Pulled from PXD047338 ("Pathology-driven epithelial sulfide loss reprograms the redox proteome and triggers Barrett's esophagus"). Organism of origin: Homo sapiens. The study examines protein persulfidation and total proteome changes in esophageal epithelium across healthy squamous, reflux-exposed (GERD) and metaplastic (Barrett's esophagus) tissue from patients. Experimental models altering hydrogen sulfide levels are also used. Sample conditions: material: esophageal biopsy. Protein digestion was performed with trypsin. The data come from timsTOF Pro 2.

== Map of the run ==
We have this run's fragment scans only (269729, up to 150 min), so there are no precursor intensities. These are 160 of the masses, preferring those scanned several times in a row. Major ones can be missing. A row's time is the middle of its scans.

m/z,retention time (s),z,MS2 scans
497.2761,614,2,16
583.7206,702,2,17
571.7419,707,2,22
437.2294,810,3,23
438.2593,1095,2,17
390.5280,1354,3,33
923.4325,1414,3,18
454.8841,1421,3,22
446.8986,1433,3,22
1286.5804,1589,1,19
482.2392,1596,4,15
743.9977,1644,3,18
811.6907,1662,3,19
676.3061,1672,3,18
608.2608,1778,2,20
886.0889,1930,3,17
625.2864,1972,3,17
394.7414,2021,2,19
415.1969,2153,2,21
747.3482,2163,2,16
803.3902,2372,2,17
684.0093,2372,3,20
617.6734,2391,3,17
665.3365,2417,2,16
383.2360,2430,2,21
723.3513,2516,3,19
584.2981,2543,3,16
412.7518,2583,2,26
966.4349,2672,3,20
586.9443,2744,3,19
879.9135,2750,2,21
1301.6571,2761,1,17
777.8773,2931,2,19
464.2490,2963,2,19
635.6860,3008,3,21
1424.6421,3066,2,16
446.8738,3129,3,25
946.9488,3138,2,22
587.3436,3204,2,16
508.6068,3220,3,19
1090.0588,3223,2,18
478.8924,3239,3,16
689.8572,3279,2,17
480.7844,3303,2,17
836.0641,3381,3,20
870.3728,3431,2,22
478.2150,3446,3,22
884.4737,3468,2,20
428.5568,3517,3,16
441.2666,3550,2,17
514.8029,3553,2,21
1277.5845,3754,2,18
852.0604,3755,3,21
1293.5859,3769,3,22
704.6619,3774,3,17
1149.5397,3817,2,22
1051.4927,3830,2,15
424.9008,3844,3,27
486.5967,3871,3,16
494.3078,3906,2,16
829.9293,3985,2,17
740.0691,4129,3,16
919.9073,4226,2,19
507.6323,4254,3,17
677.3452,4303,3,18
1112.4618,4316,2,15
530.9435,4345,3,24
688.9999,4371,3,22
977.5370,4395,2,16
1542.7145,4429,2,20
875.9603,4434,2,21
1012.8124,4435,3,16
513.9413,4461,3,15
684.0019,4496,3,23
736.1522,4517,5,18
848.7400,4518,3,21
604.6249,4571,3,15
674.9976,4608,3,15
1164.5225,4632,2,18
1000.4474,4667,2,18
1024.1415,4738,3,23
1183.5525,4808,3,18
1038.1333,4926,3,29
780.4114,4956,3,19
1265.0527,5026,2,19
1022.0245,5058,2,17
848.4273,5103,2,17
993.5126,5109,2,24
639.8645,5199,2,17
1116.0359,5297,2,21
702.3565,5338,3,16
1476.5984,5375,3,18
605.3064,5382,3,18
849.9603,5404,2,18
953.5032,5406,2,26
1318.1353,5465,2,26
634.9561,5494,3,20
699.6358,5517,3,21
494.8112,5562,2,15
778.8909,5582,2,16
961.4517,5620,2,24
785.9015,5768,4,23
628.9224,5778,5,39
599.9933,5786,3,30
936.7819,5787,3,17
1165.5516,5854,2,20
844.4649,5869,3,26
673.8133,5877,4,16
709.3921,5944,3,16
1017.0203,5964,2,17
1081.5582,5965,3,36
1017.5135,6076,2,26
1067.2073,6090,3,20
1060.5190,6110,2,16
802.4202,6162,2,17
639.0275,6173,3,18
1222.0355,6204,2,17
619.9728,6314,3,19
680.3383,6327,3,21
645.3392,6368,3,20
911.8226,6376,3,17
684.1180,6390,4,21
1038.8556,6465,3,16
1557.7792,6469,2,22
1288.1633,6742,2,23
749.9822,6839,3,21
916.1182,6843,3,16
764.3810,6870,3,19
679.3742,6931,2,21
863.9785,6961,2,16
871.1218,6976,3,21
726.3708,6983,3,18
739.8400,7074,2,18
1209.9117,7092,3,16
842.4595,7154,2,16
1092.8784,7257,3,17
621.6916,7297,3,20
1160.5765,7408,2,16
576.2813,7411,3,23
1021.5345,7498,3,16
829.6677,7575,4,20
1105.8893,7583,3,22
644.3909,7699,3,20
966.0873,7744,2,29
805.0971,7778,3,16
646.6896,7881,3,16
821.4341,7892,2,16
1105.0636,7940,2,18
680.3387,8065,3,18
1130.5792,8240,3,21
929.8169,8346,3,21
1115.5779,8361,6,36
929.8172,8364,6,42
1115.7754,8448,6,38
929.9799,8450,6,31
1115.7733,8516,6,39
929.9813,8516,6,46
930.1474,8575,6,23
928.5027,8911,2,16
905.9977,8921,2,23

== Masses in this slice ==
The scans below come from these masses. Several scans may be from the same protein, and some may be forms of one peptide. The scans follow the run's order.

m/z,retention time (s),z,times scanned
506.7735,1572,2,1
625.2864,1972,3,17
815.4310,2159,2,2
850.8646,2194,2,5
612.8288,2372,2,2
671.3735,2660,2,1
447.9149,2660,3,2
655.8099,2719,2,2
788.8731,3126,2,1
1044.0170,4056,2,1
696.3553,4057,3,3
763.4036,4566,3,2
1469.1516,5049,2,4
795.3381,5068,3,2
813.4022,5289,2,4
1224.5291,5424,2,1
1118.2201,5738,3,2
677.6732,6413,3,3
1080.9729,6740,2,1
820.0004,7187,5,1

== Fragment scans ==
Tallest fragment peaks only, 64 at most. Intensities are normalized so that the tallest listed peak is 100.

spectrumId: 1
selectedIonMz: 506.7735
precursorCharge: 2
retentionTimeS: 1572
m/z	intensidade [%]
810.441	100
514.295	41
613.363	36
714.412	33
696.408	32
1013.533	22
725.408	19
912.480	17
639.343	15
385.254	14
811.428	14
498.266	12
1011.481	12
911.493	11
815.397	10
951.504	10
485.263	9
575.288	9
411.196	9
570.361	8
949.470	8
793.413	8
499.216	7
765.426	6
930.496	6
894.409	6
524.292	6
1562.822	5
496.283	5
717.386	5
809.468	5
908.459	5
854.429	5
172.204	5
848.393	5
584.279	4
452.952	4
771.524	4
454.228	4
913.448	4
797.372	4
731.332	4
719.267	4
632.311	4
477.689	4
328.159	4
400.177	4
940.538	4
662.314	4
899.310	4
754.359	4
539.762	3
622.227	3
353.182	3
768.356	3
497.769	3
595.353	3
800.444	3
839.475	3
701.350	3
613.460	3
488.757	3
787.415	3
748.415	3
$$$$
Likeliest peptide: TTNT[Dehydrated]VEPLR (likely)
Source protein: Lymphocyte antigen 6D (LY6D, Q14210), if the peptide is right
Assignments: y3 (385.254), b4 (400.177), y4-H2O (496.283), prec-H2O++ (497.769), y4 (514.295), y5-H2O (595.353), y5 (613.363), y7-NH3 (793.413), y7 (810.441), y8 (911.493)

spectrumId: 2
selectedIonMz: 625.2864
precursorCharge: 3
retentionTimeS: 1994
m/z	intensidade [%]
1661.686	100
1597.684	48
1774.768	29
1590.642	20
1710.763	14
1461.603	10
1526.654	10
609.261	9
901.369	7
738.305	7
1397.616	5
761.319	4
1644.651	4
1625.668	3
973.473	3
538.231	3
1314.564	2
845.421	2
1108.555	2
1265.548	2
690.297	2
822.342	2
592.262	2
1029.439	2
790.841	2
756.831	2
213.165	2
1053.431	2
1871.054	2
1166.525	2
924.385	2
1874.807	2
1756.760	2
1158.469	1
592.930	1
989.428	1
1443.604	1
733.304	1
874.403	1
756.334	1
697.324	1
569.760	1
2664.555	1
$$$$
Likeliest peptide: VLQELDM[Oxidation]SDFEEQFK (toss-up)
Source protein: Formin-like protein 1 (FMNL1, O95466), if the peptide is right
Assignments: y14+++ (592.262), y13-H2O++ (822.342), b7 (845.421), y8 (1029.439), y9-H2O (1158.469), y13-NH3 (1644.651), y13 (1661.686), y14-H2O (1756.760), y14 (1774.768)

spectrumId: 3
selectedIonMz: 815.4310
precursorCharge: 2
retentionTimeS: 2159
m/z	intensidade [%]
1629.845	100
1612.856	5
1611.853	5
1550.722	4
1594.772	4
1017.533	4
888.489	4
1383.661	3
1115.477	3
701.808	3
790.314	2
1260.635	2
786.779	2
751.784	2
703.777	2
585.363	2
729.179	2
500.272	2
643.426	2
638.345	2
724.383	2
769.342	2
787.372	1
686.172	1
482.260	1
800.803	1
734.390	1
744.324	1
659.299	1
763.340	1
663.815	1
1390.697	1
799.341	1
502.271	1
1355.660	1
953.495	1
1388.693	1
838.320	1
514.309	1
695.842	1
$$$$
Likeliest peptide: KLEELELDEQQKK (very likely)
Source protein: Dual specificity mitogen-activated protein kinase kinase 2 (MAP2K2, P36507)
Assignments: b4-H2O (482.260), b4 (500.272), b6-H2O (724.383), y7 (888.489), b8-NH3 (953.495), y8 (1017.533), b11 (1355.660), y11 (1388.693)

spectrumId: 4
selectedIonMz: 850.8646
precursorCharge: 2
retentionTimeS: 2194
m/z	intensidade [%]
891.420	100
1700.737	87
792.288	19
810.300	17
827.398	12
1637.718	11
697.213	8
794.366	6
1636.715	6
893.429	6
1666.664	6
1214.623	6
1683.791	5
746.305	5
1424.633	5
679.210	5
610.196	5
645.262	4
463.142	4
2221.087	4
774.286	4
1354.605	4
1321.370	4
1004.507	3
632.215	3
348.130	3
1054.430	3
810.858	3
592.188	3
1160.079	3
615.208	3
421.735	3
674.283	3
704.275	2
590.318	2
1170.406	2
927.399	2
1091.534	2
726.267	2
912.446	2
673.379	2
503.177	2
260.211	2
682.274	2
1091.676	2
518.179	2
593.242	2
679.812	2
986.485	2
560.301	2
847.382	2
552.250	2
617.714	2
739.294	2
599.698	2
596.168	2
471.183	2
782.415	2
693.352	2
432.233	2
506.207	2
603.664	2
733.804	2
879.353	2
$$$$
Likeliest peptide: MEADM[Dioxidation]SIPSM[Oxidation]QGDLK (long shot) / M[Dioxidation]EADMSIPSM[Oxidation]QGDLK (long shot)
Too few site-determining ions to place the modification firmly.
Source protein: Protein AHNAK2 (AHNAK2, Q8IVF2), if the peptide is right
Assignments (top candidate): y5 (560.301), b6 (697.213), b7-H2O (792.288), y7 (794.366), b7 (810.300), y8 (891.420), y9-H2O (986.485), y9 (1004.507), y10 (1091.534)

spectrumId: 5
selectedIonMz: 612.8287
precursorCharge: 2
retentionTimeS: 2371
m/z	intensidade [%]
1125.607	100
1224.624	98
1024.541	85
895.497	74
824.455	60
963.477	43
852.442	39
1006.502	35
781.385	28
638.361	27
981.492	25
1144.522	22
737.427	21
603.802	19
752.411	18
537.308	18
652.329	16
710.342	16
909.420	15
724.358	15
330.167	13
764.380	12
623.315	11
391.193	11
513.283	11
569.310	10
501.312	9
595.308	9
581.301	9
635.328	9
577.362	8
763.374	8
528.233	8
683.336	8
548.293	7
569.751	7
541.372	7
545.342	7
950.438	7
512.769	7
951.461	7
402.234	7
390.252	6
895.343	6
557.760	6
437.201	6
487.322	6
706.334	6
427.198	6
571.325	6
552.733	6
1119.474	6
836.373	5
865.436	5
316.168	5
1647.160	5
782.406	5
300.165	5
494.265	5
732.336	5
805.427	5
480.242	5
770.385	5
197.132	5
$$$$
Likeliest peptide: SIEASVHVSAPK (near certain)
Source protein: Protein AHNAK2 (AHNAK2, Q8IVF2)
Assignments: b3 (330.167), y4 (402.234), y5 (501.312), y10++ (512.769), y11++ (569.310), y6 (638.361), b7 (724.358), y7 (737.427), b8-H2O (805.427), y8 (824.455), y9 (895.497), b10-H2O (963.477), b10 (981.492), y10 (1024.541)

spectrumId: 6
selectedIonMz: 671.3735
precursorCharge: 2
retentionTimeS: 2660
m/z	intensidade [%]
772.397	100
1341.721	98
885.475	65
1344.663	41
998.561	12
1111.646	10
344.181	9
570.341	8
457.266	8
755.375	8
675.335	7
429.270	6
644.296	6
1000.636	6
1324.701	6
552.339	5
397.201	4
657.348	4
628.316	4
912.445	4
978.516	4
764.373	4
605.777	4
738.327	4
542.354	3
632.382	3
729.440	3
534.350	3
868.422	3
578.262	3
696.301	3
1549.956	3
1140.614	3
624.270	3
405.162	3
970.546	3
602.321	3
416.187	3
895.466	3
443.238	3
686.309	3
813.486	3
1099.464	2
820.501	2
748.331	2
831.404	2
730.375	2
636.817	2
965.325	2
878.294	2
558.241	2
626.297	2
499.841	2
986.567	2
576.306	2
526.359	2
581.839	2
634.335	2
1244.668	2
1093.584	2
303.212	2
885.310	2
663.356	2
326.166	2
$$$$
Likeliest peptide: TELILPEQDRK (near certain)
Source protein: Protein AHNAK2 (AHNAK2, Q8IVF2)
Assignments: y2 (303.212), b3-H2O (326.166), b3 (344.181), a4 (429.270), y7++ (443.238), b4 (457.266), a5 (542.354), b5-H2O (552.339), b5 (570.341), y5 (675.335), y6-NH3 (755.375), y6 (772.397), y7 (885.475), y8 (998.561), y9 (1111.646)

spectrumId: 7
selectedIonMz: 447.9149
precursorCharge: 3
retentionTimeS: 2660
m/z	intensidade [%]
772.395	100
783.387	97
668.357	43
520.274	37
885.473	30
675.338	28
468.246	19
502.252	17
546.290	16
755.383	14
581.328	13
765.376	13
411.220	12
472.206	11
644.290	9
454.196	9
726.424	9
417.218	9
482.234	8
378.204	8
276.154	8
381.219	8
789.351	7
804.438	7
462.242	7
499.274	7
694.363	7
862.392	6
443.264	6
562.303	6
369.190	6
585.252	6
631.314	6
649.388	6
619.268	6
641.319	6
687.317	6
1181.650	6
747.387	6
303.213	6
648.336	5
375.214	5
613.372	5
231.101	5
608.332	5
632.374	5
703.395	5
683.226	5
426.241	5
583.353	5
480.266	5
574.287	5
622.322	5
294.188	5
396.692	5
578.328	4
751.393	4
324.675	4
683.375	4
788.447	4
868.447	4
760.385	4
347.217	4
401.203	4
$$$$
The same neutral mass as scan 6, at another charge and at about the same time. Recurring here: scan 6's y2, y5, y6 and y7.
Likeliest peptide: TELILPEQDRK (near certain)
Source protein: Protein AHNAK2 (AHNAK2, Q8IVF2)
Assignments: b2 (231.101), y2 (303.213), y4 (546.290), b6-H2O (649.388), y5 (675.338), y6 (772.395), y7-NH3 (868.447), y7 (885.473)
Likely also present: IDSLSSFK/2 at m/z 448.74, with y4 (468.246), y5 (581.328), y6 (668.357), y7 (783.387)

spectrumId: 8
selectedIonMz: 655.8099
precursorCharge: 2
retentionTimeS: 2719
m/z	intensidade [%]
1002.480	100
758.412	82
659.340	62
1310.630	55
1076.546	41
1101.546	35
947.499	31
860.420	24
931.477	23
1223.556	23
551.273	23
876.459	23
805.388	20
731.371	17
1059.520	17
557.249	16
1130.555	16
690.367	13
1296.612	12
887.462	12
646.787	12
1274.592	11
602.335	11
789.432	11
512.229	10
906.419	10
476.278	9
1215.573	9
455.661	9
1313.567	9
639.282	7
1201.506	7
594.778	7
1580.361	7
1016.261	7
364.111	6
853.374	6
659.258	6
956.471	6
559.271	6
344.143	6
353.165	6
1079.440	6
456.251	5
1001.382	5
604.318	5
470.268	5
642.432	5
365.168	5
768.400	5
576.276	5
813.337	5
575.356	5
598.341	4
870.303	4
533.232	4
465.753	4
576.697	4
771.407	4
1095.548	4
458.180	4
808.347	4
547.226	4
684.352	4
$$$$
Likeliest peptide: SM[Oxidation]EASVDVSELK (near certain)
Source protein: Protein AHNAK2 (AHNAK2, Q8IVF2)
Assignments: b3 (364.111), y4 (476.278), y6 (690.367), y7 (789.432), y8 (876.459), y9 (947.499), y10-NH3 (1059.520), y10 (1076.546)

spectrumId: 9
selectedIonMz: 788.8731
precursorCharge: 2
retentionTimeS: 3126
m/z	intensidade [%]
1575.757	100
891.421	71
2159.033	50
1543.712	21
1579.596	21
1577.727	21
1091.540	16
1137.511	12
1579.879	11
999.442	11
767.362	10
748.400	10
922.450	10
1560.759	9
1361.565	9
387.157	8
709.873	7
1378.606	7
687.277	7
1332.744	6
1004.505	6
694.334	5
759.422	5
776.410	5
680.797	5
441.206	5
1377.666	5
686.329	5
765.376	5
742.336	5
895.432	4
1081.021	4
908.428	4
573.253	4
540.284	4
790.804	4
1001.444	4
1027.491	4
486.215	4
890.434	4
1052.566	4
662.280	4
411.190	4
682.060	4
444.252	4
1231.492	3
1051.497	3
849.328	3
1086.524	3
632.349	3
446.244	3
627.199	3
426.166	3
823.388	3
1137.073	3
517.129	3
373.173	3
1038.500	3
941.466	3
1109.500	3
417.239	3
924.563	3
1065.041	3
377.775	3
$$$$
Likeliest peptide: AEADVSLPSM[Oxidation]QGDLK (very likely)
Source protein: Protein AHNAK2 (AHNAK2, Q8IVF2)
Assignments: internal ADVS (373.173), b4 (387.157), b5 (486.215), b6 (573.253), b7 (686.329), b8-H2O (765.376), y8 (891.421), b10-H2O (999.442), y9 (1004.505), y10 (1091.540)

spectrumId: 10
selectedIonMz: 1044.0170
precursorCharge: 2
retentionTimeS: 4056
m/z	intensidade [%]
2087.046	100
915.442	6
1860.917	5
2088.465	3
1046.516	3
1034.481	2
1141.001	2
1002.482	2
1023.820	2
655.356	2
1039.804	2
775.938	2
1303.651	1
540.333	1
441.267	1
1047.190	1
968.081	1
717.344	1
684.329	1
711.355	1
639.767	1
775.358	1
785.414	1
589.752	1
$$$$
Likeliest peptide: LLVDVDESTLSPEEQKER (very likely)
Source protein: Splicing factor 3B subunit 1 (SF3B1, O75533)
Assignments: b4 (441.267), b5 (540.333), b6 (655.356), y7 (915.442), y8 (1002.482), y11 (1303.651), y16 (1860.917), prec (2087.046)

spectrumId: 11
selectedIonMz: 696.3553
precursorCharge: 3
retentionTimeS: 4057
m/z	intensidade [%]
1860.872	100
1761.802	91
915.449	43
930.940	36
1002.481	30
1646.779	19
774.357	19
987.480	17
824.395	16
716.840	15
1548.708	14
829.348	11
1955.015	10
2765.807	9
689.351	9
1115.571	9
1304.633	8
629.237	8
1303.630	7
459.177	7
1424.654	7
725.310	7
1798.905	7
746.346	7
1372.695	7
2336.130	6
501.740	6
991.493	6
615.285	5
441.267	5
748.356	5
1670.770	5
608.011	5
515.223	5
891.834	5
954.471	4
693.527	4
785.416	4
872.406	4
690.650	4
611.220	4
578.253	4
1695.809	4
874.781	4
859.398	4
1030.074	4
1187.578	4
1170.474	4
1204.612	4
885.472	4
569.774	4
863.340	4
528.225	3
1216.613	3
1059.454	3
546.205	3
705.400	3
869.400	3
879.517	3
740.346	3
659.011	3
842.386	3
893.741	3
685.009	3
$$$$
The same neutral mass as scan 10, at another charge and at about the same time. Shared peaks include that scan's b4, y7, y8 and y11.
Likeliest peptide: LLVDVDESTLSPEEQKER (near certain)
Source protein: Splicing factor 3B subunit 1 (SF3B1, O75533)
Assignments: b4 (441.267), y8++ (501.740), y5 (689.351), y12++ (716.840), y13++ (774.357), y15-H2O++ (872.406), y7 (915.449), y16++ (930.940), b9-H2O (954.471), y17++ (987.480), y8 (1002.481), y9 (1115.571), y10 (1216.613), y11 (1303.630), y11 13C (1304.633), y14 (1646.779), y15 (1761.802), y16 (1860.872)

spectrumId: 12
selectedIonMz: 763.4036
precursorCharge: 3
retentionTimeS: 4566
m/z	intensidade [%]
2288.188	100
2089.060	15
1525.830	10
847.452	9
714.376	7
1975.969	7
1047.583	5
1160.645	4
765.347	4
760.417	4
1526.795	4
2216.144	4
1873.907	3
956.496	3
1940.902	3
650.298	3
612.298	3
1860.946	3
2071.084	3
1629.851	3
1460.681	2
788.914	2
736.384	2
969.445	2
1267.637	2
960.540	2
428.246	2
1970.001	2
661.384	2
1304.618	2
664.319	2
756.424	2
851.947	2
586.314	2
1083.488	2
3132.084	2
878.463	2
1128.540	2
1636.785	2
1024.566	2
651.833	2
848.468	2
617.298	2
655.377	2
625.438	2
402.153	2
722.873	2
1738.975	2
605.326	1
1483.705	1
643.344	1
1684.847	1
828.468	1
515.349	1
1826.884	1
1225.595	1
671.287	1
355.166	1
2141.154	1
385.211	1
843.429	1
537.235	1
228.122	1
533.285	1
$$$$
Likeliest peptide: AKLDSAQLEGDLSLADKDVTAK (near certain)
Source protein: Protein AHNAK2 (AHNAK2, Q8IVF2)
Assignments: b4 (428.246), y5 (533.285), b6 (586.314), y6 (661.384), b7 (714.376), y14-NH3++ (722.873), y16-NH3++ (843.429), y8 (847.452), y16++ (851.947), b17++ (878.463), b9 (956.496), y9 (960.540), y10 (1047.583), b11 (1128.540), y11 (1160.645), y16-H2O (1684.847), y18 (1860.946), b19 (1970.001), y19 (1975.969), b20 (2071.084), y20 (2089.060), prec (2288.188)

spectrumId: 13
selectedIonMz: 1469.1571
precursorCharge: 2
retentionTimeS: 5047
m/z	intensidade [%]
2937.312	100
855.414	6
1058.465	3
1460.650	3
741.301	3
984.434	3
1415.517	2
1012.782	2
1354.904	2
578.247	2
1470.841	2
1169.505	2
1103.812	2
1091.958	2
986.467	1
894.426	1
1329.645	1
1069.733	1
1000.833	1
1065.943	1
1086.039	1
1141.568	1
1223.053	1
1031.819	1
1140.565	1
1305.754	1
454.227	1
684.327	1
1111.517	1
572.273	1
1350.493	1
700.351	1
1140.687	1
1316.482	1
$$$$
Likeliest peptide: AALDEAQGVGLDSTGYYDQEIYGGSDSR (toss-up)
Source protein: Splicing factor 3B subunit 1 (SF3B1, O75533), if the peptide is right
Assignments: y6 (578.247), b9 (855.414), b10-H2O (894.426), y10 (1111.517), b12 (1140.565), b12 13C (1141.568), prec-NH3++ (1460.650), prec (2937.312)

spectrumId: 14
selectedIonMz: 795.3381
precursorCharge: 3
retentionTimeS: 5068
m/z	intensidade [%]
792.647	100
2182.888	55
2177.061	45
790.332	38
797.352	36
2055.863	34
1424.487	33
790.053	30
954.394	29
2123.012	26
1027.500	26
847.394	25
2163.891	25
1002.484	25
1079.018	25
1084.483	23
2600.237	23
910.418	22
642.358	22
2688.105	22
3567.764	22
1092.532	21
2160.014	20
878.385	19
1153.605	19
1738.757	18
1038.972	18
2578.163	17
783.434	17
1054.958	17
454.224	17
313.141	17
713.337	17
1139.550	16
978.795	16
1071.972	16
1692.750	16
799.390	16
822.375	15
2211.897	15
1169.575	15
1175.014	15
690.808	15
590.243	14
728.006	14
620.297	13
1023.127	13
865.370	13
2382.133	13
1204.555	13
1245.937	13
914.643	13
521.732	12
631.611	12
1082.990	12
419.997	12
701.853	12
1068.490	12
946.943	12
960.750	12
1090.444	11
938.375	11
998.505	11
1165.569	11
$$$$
Likeliest peptide: unidentified

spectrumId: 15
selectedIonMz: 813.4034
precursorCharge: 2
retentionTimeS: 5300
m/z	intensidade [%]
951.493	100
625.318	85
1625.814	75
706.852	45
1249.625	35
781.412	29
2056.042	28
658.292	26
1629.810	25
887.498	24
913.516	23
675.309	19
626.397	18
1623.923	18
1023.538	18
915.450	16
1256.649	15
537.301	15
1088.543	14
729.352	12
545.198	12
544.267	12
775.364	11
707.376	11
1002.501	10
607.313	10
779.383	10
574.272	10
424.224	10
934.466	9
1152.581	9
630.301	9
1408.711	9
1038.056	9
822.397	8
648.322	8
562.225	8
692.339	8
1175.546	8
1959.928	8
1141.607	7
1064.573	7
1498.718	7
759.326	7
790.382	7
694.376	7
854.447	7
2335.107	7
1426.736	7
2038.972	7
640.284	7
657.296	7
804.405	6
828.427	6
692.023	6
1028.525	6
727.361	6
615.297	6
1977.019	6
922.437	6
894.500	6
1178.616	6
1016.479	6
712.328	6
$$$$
Likeliest peptide: MDVSELGESARYLR (toss-up)
Source protein: Myosin-7B (MYH7B, A7E2Y1), if the peptide is right
Assignments: b5 (562.225), b6-H2O (657.296), b6 (675.309), prec-H2O++ (804.405), y7 (894.500), y8-NH3 (934.466), y8 (951.493), y9 (1064.573), b11 (1175.546), prec (1625.814)

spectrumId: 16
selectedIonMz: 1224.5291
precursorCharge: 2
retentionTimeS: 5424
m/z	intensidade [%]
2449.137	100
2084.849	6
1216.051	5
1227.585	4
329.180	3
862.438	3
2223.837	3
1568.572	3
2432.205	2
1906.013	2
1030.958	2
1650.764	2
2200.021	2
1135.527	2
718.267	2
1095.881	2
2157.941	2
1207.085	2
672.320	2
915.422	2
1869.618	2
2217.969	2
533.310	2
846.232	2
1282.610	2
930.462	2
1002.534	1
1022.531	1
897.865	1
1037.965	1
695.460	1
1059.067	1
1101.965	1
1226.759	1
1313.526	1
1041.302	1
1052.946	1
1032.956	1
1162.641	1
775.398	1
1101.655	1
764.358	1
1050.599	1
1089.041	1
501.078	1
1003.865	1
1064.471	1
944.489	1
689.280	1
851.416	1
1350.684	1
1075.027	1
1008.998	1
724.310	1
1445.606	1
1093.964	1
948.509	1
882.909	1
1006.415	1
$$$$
Likeliest peptide: TQVIDDESDYFASDSNQWLSK (very likely)
Source protein: Activating signal cointegrator 1 (TRIP4, Q15650)
Assignments: b3 (329.180), y4 (533.310), b6 (672.320), y6 (775.398), y7 (862.438), y10 (1135.527), prec-NH3++ (1216.051), y11 (1282.610), b18-NH3 (2084.849)

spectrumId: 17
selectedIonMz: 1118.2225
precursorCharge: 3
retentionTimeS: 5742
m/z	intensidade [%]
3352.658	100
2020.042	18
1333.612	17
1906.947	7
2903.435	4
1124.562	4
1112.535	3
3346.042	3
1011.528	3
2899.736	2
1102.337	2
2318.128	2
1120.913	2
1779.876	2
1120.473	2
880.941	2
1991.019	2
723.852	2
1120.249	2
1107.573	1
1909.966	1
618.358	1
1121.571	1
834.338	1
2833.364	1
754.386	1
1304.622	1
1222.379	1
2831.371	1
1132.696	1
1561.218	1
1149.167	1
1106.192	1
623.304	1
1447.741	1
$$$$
Likeliest peptide: VKEFLVSGSNVEAAM[Oxidation]SLQLPEADAEVTASESK (toss-up)
Source protein: Protein AHNAK2 (AHNAK2, Q8IVF2), if the peptide is right
Assignments: y14++ (723.852), b17-H2O++ (880.941), prec-NH3+++ (1112.535), y13 (1333.612), b18 (1906.947), b19 (2020.042), y28-H2O (2831.371), b28 (2903.435), prec (3352.658)

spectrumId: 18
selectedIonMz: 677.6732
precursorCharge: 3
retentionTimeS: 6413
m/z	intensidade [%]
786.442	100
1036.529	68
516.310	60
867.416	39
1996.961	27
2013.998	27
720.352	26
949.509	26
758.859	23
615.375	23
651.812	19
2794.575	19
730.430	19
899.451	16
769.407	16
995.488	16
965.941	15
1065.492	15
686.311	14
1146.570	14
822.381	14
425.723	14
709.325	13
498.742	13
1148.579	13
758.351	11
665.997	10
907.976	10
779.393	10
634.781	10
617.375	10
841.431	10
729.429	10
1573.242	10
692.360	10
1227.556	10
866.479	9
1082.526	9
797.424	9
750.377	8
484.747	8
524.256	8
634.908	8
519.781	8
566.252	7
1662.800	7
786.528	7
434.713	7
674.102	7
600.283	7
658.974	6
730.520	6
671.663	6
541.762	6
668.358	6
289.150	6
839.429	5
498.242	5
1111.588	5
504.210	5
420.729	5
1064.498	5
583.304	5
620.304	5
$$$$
Likeliest peptide: SELKDFFQSYGNVVELR (near certain)
Source protein: Ras GTPase-activating protein-binding protein 1 (G3BP1, Q13283)
Assignments: b8++ (498.242), y4 (516.310), b9++ (541.762), y5 (615.375), b11++ (651.812), prec-H2O+++ (671.663), a6 (692.360), b6 (720.352), y6 (729.429), b13++ (758.351), y7-NH3 (769.407), y7 (786.442), a7 (839.429), b7 (867.416), y15-NH3++ (899.451), y15++ (907.976), y8 (949.509), b8 (995.488), y9 (1036.529), b9-H2O (1064.498), b9-NH3 (1065.492), b9 (1082.526), y10-H2O (1146.570), b10-H2O (1227.556)

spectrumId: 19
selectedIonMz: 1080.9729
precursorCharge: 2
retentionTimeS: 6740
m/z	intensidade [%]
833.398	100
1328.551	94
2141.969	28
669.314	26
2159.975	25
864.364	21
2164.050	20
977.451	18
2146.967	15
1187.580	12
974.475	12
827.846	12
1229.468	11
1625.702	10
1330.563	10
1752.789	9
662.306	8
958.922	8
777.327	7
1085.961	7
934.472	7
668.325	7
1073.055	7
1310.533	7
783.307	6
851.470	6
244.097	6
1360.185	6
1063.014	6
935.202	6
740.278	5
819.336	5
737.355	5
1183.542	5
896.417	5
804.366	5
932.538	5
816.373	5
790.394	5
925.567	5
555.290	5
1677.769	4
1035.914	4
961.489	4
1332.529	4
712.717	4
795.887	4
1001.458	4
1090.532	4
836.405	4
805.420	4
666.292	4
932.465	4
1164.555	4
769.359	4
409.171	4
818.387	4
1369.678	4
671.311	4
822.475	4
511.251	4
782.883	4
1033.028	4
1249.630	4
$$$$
Likeliest peptide: APLATGEDDDDEVPDLVENF (toss-up)
Source protein: Transcription factor BTF3 (BTF3, P20290), if the peptide is right
Assignments: y3 (409.171), internal PDLVEN (668.325), b8-H2O (737.355), y7-NH3 (816.373), y7 (833.398), y8 (932.465), b12 (1229.468), b13-H2O (1310.533), b13 (1328.551), b17 (1752.789)

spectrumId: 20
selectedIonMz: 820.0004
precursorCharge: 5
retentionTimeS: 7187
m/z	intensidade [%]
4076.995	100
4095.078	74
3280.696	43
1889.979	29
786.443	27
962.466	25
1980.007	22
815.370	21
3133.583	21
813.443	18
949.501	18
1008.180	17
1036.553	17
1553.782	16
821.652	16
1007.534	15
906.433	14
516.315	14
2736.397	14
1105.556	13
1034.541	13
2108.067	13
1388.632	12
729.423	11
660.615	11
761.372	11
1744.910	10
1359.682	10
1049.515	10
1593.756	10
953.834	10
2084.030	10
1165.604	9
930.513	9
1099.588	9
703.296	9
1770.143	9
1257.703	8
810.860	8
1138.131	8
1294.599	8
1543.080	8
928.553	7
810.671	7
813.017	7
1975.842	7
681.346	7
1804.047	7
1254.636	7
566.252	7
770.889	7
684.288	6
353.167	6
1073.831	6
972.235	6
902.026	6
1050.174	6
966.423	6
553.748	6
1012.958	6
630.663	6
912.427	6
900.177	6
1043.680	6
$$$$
Compared with scan 18, the neutral mass is about 2064.97 Da heavier. Shared peaks include that scan's y4, y6, y7 and y8.
Likeliest peptide: HPDSHQLFIGNLPHEVDKSELKDFFQ[Deamidated]SYGNVVELR (toss-up) / HPDSHQLFIGNLPHEVDKSELKDFFQSYGNVVELR at M+1 (long shot)
A deamidated peptide is hard to tell from a heavier isotope of the unmodified one.
Source protein: Ras GTPase-activating protein-binding protein 1 (G3BP1, Q13283)
Assignments (top candidate): y4 (516.315), b6-H2O (684.288), y6 (729.423), y7 (786.443), b7 (815.370), y8 (949.501), b8 (962.466), y9 (1036.553), y10 (1165.604), b12 (1359.682), y34++ (1980.007)

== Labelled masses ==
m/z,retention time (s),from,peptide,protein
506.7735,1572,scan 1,TTNT[Dehydrated]VEPLR (uncertain),"LY6D, if the peptide is right"
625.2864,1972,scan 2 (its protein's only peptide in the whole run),VLQELDM[Oxidation]SDFEEQFK (uncertain),"FMNL1, if the peptide is right (rests on one peptide)"
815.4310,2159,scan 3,KLEELELDEQQKK,MAP2K2
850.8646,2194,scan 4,MEADM[Dioxidation]SIPSM[Oxidation]QGDLK (only a guess),"AHNAK2, if the peptide is right"
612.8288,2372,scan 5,SIEASVHVSAPK,AHNAK2
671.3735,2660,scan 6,TELILPEQDRK,AHNAK2
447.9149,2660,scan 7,TELILPEQDRK,AHNAK2
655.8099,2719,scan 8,SM[Oxidation]EASVDVSELK,AHNAK2
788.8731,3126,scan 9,AEADVSLPSM[Oxidation]QGDLK,AHNAK2
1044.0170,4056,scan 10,LLVDVDESTLSPEEQKER,SF3B1
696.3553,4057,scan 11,LLVDVDESTLSPEEQKER,SF3B1
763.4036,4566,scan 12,AKLDSAQLEGDLSLADKDVTAK,AHNAK2
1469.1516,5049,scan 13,AALDEAQGVGLDSTGYYDQEIYGGSDSR (uncertain),"SF3B1, if the peptide is right"
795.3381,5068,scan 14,unknown,-
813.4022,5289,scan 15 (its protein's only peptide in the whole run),MDVSELGESARYLR (uncertain),"MYH7B, if the peptide is right (rests on one peptide)"
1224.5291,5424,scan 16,TQVIDDESDYFASDSNQWLSK,TRIP4
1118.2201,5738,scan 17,VKEFLVSGSNVEAAM[Oxidation]SLQLPEADAEVTASESK (uncertain),"AHNAK2, if the peptide is right"
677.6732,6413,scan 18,SELKDFFQSYGNVVELR,G3BP1
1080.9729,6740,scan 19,APLATGEDDDDEVPDLVENF (uncertain),"BTF3, if the peptide is right"
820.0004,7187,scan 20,HPDSHQLFIGNLPHEVDKSELKDFFQ[Deamidated]SYGNVVELR (uncertain),G3BP1

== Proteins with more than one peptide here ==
- Scans 5, 6, 7, 8, 9 and 12: 5 peptides of Protein AHNAK2 (AHNAK2, Q8IVF2). These scans cover residues 3338-3352, 3778-3799, 3821-3832, 4151-4162 and 5770-5780 of its 5795 residues. Scans 4 and 17 may belong here too.
- Scans 18 and 20: 2 peptides of Ras GTPase-activating protein-binding protein 1 (G3BP1, Q13283). These scans cover residues 336-370 of its 466 residues.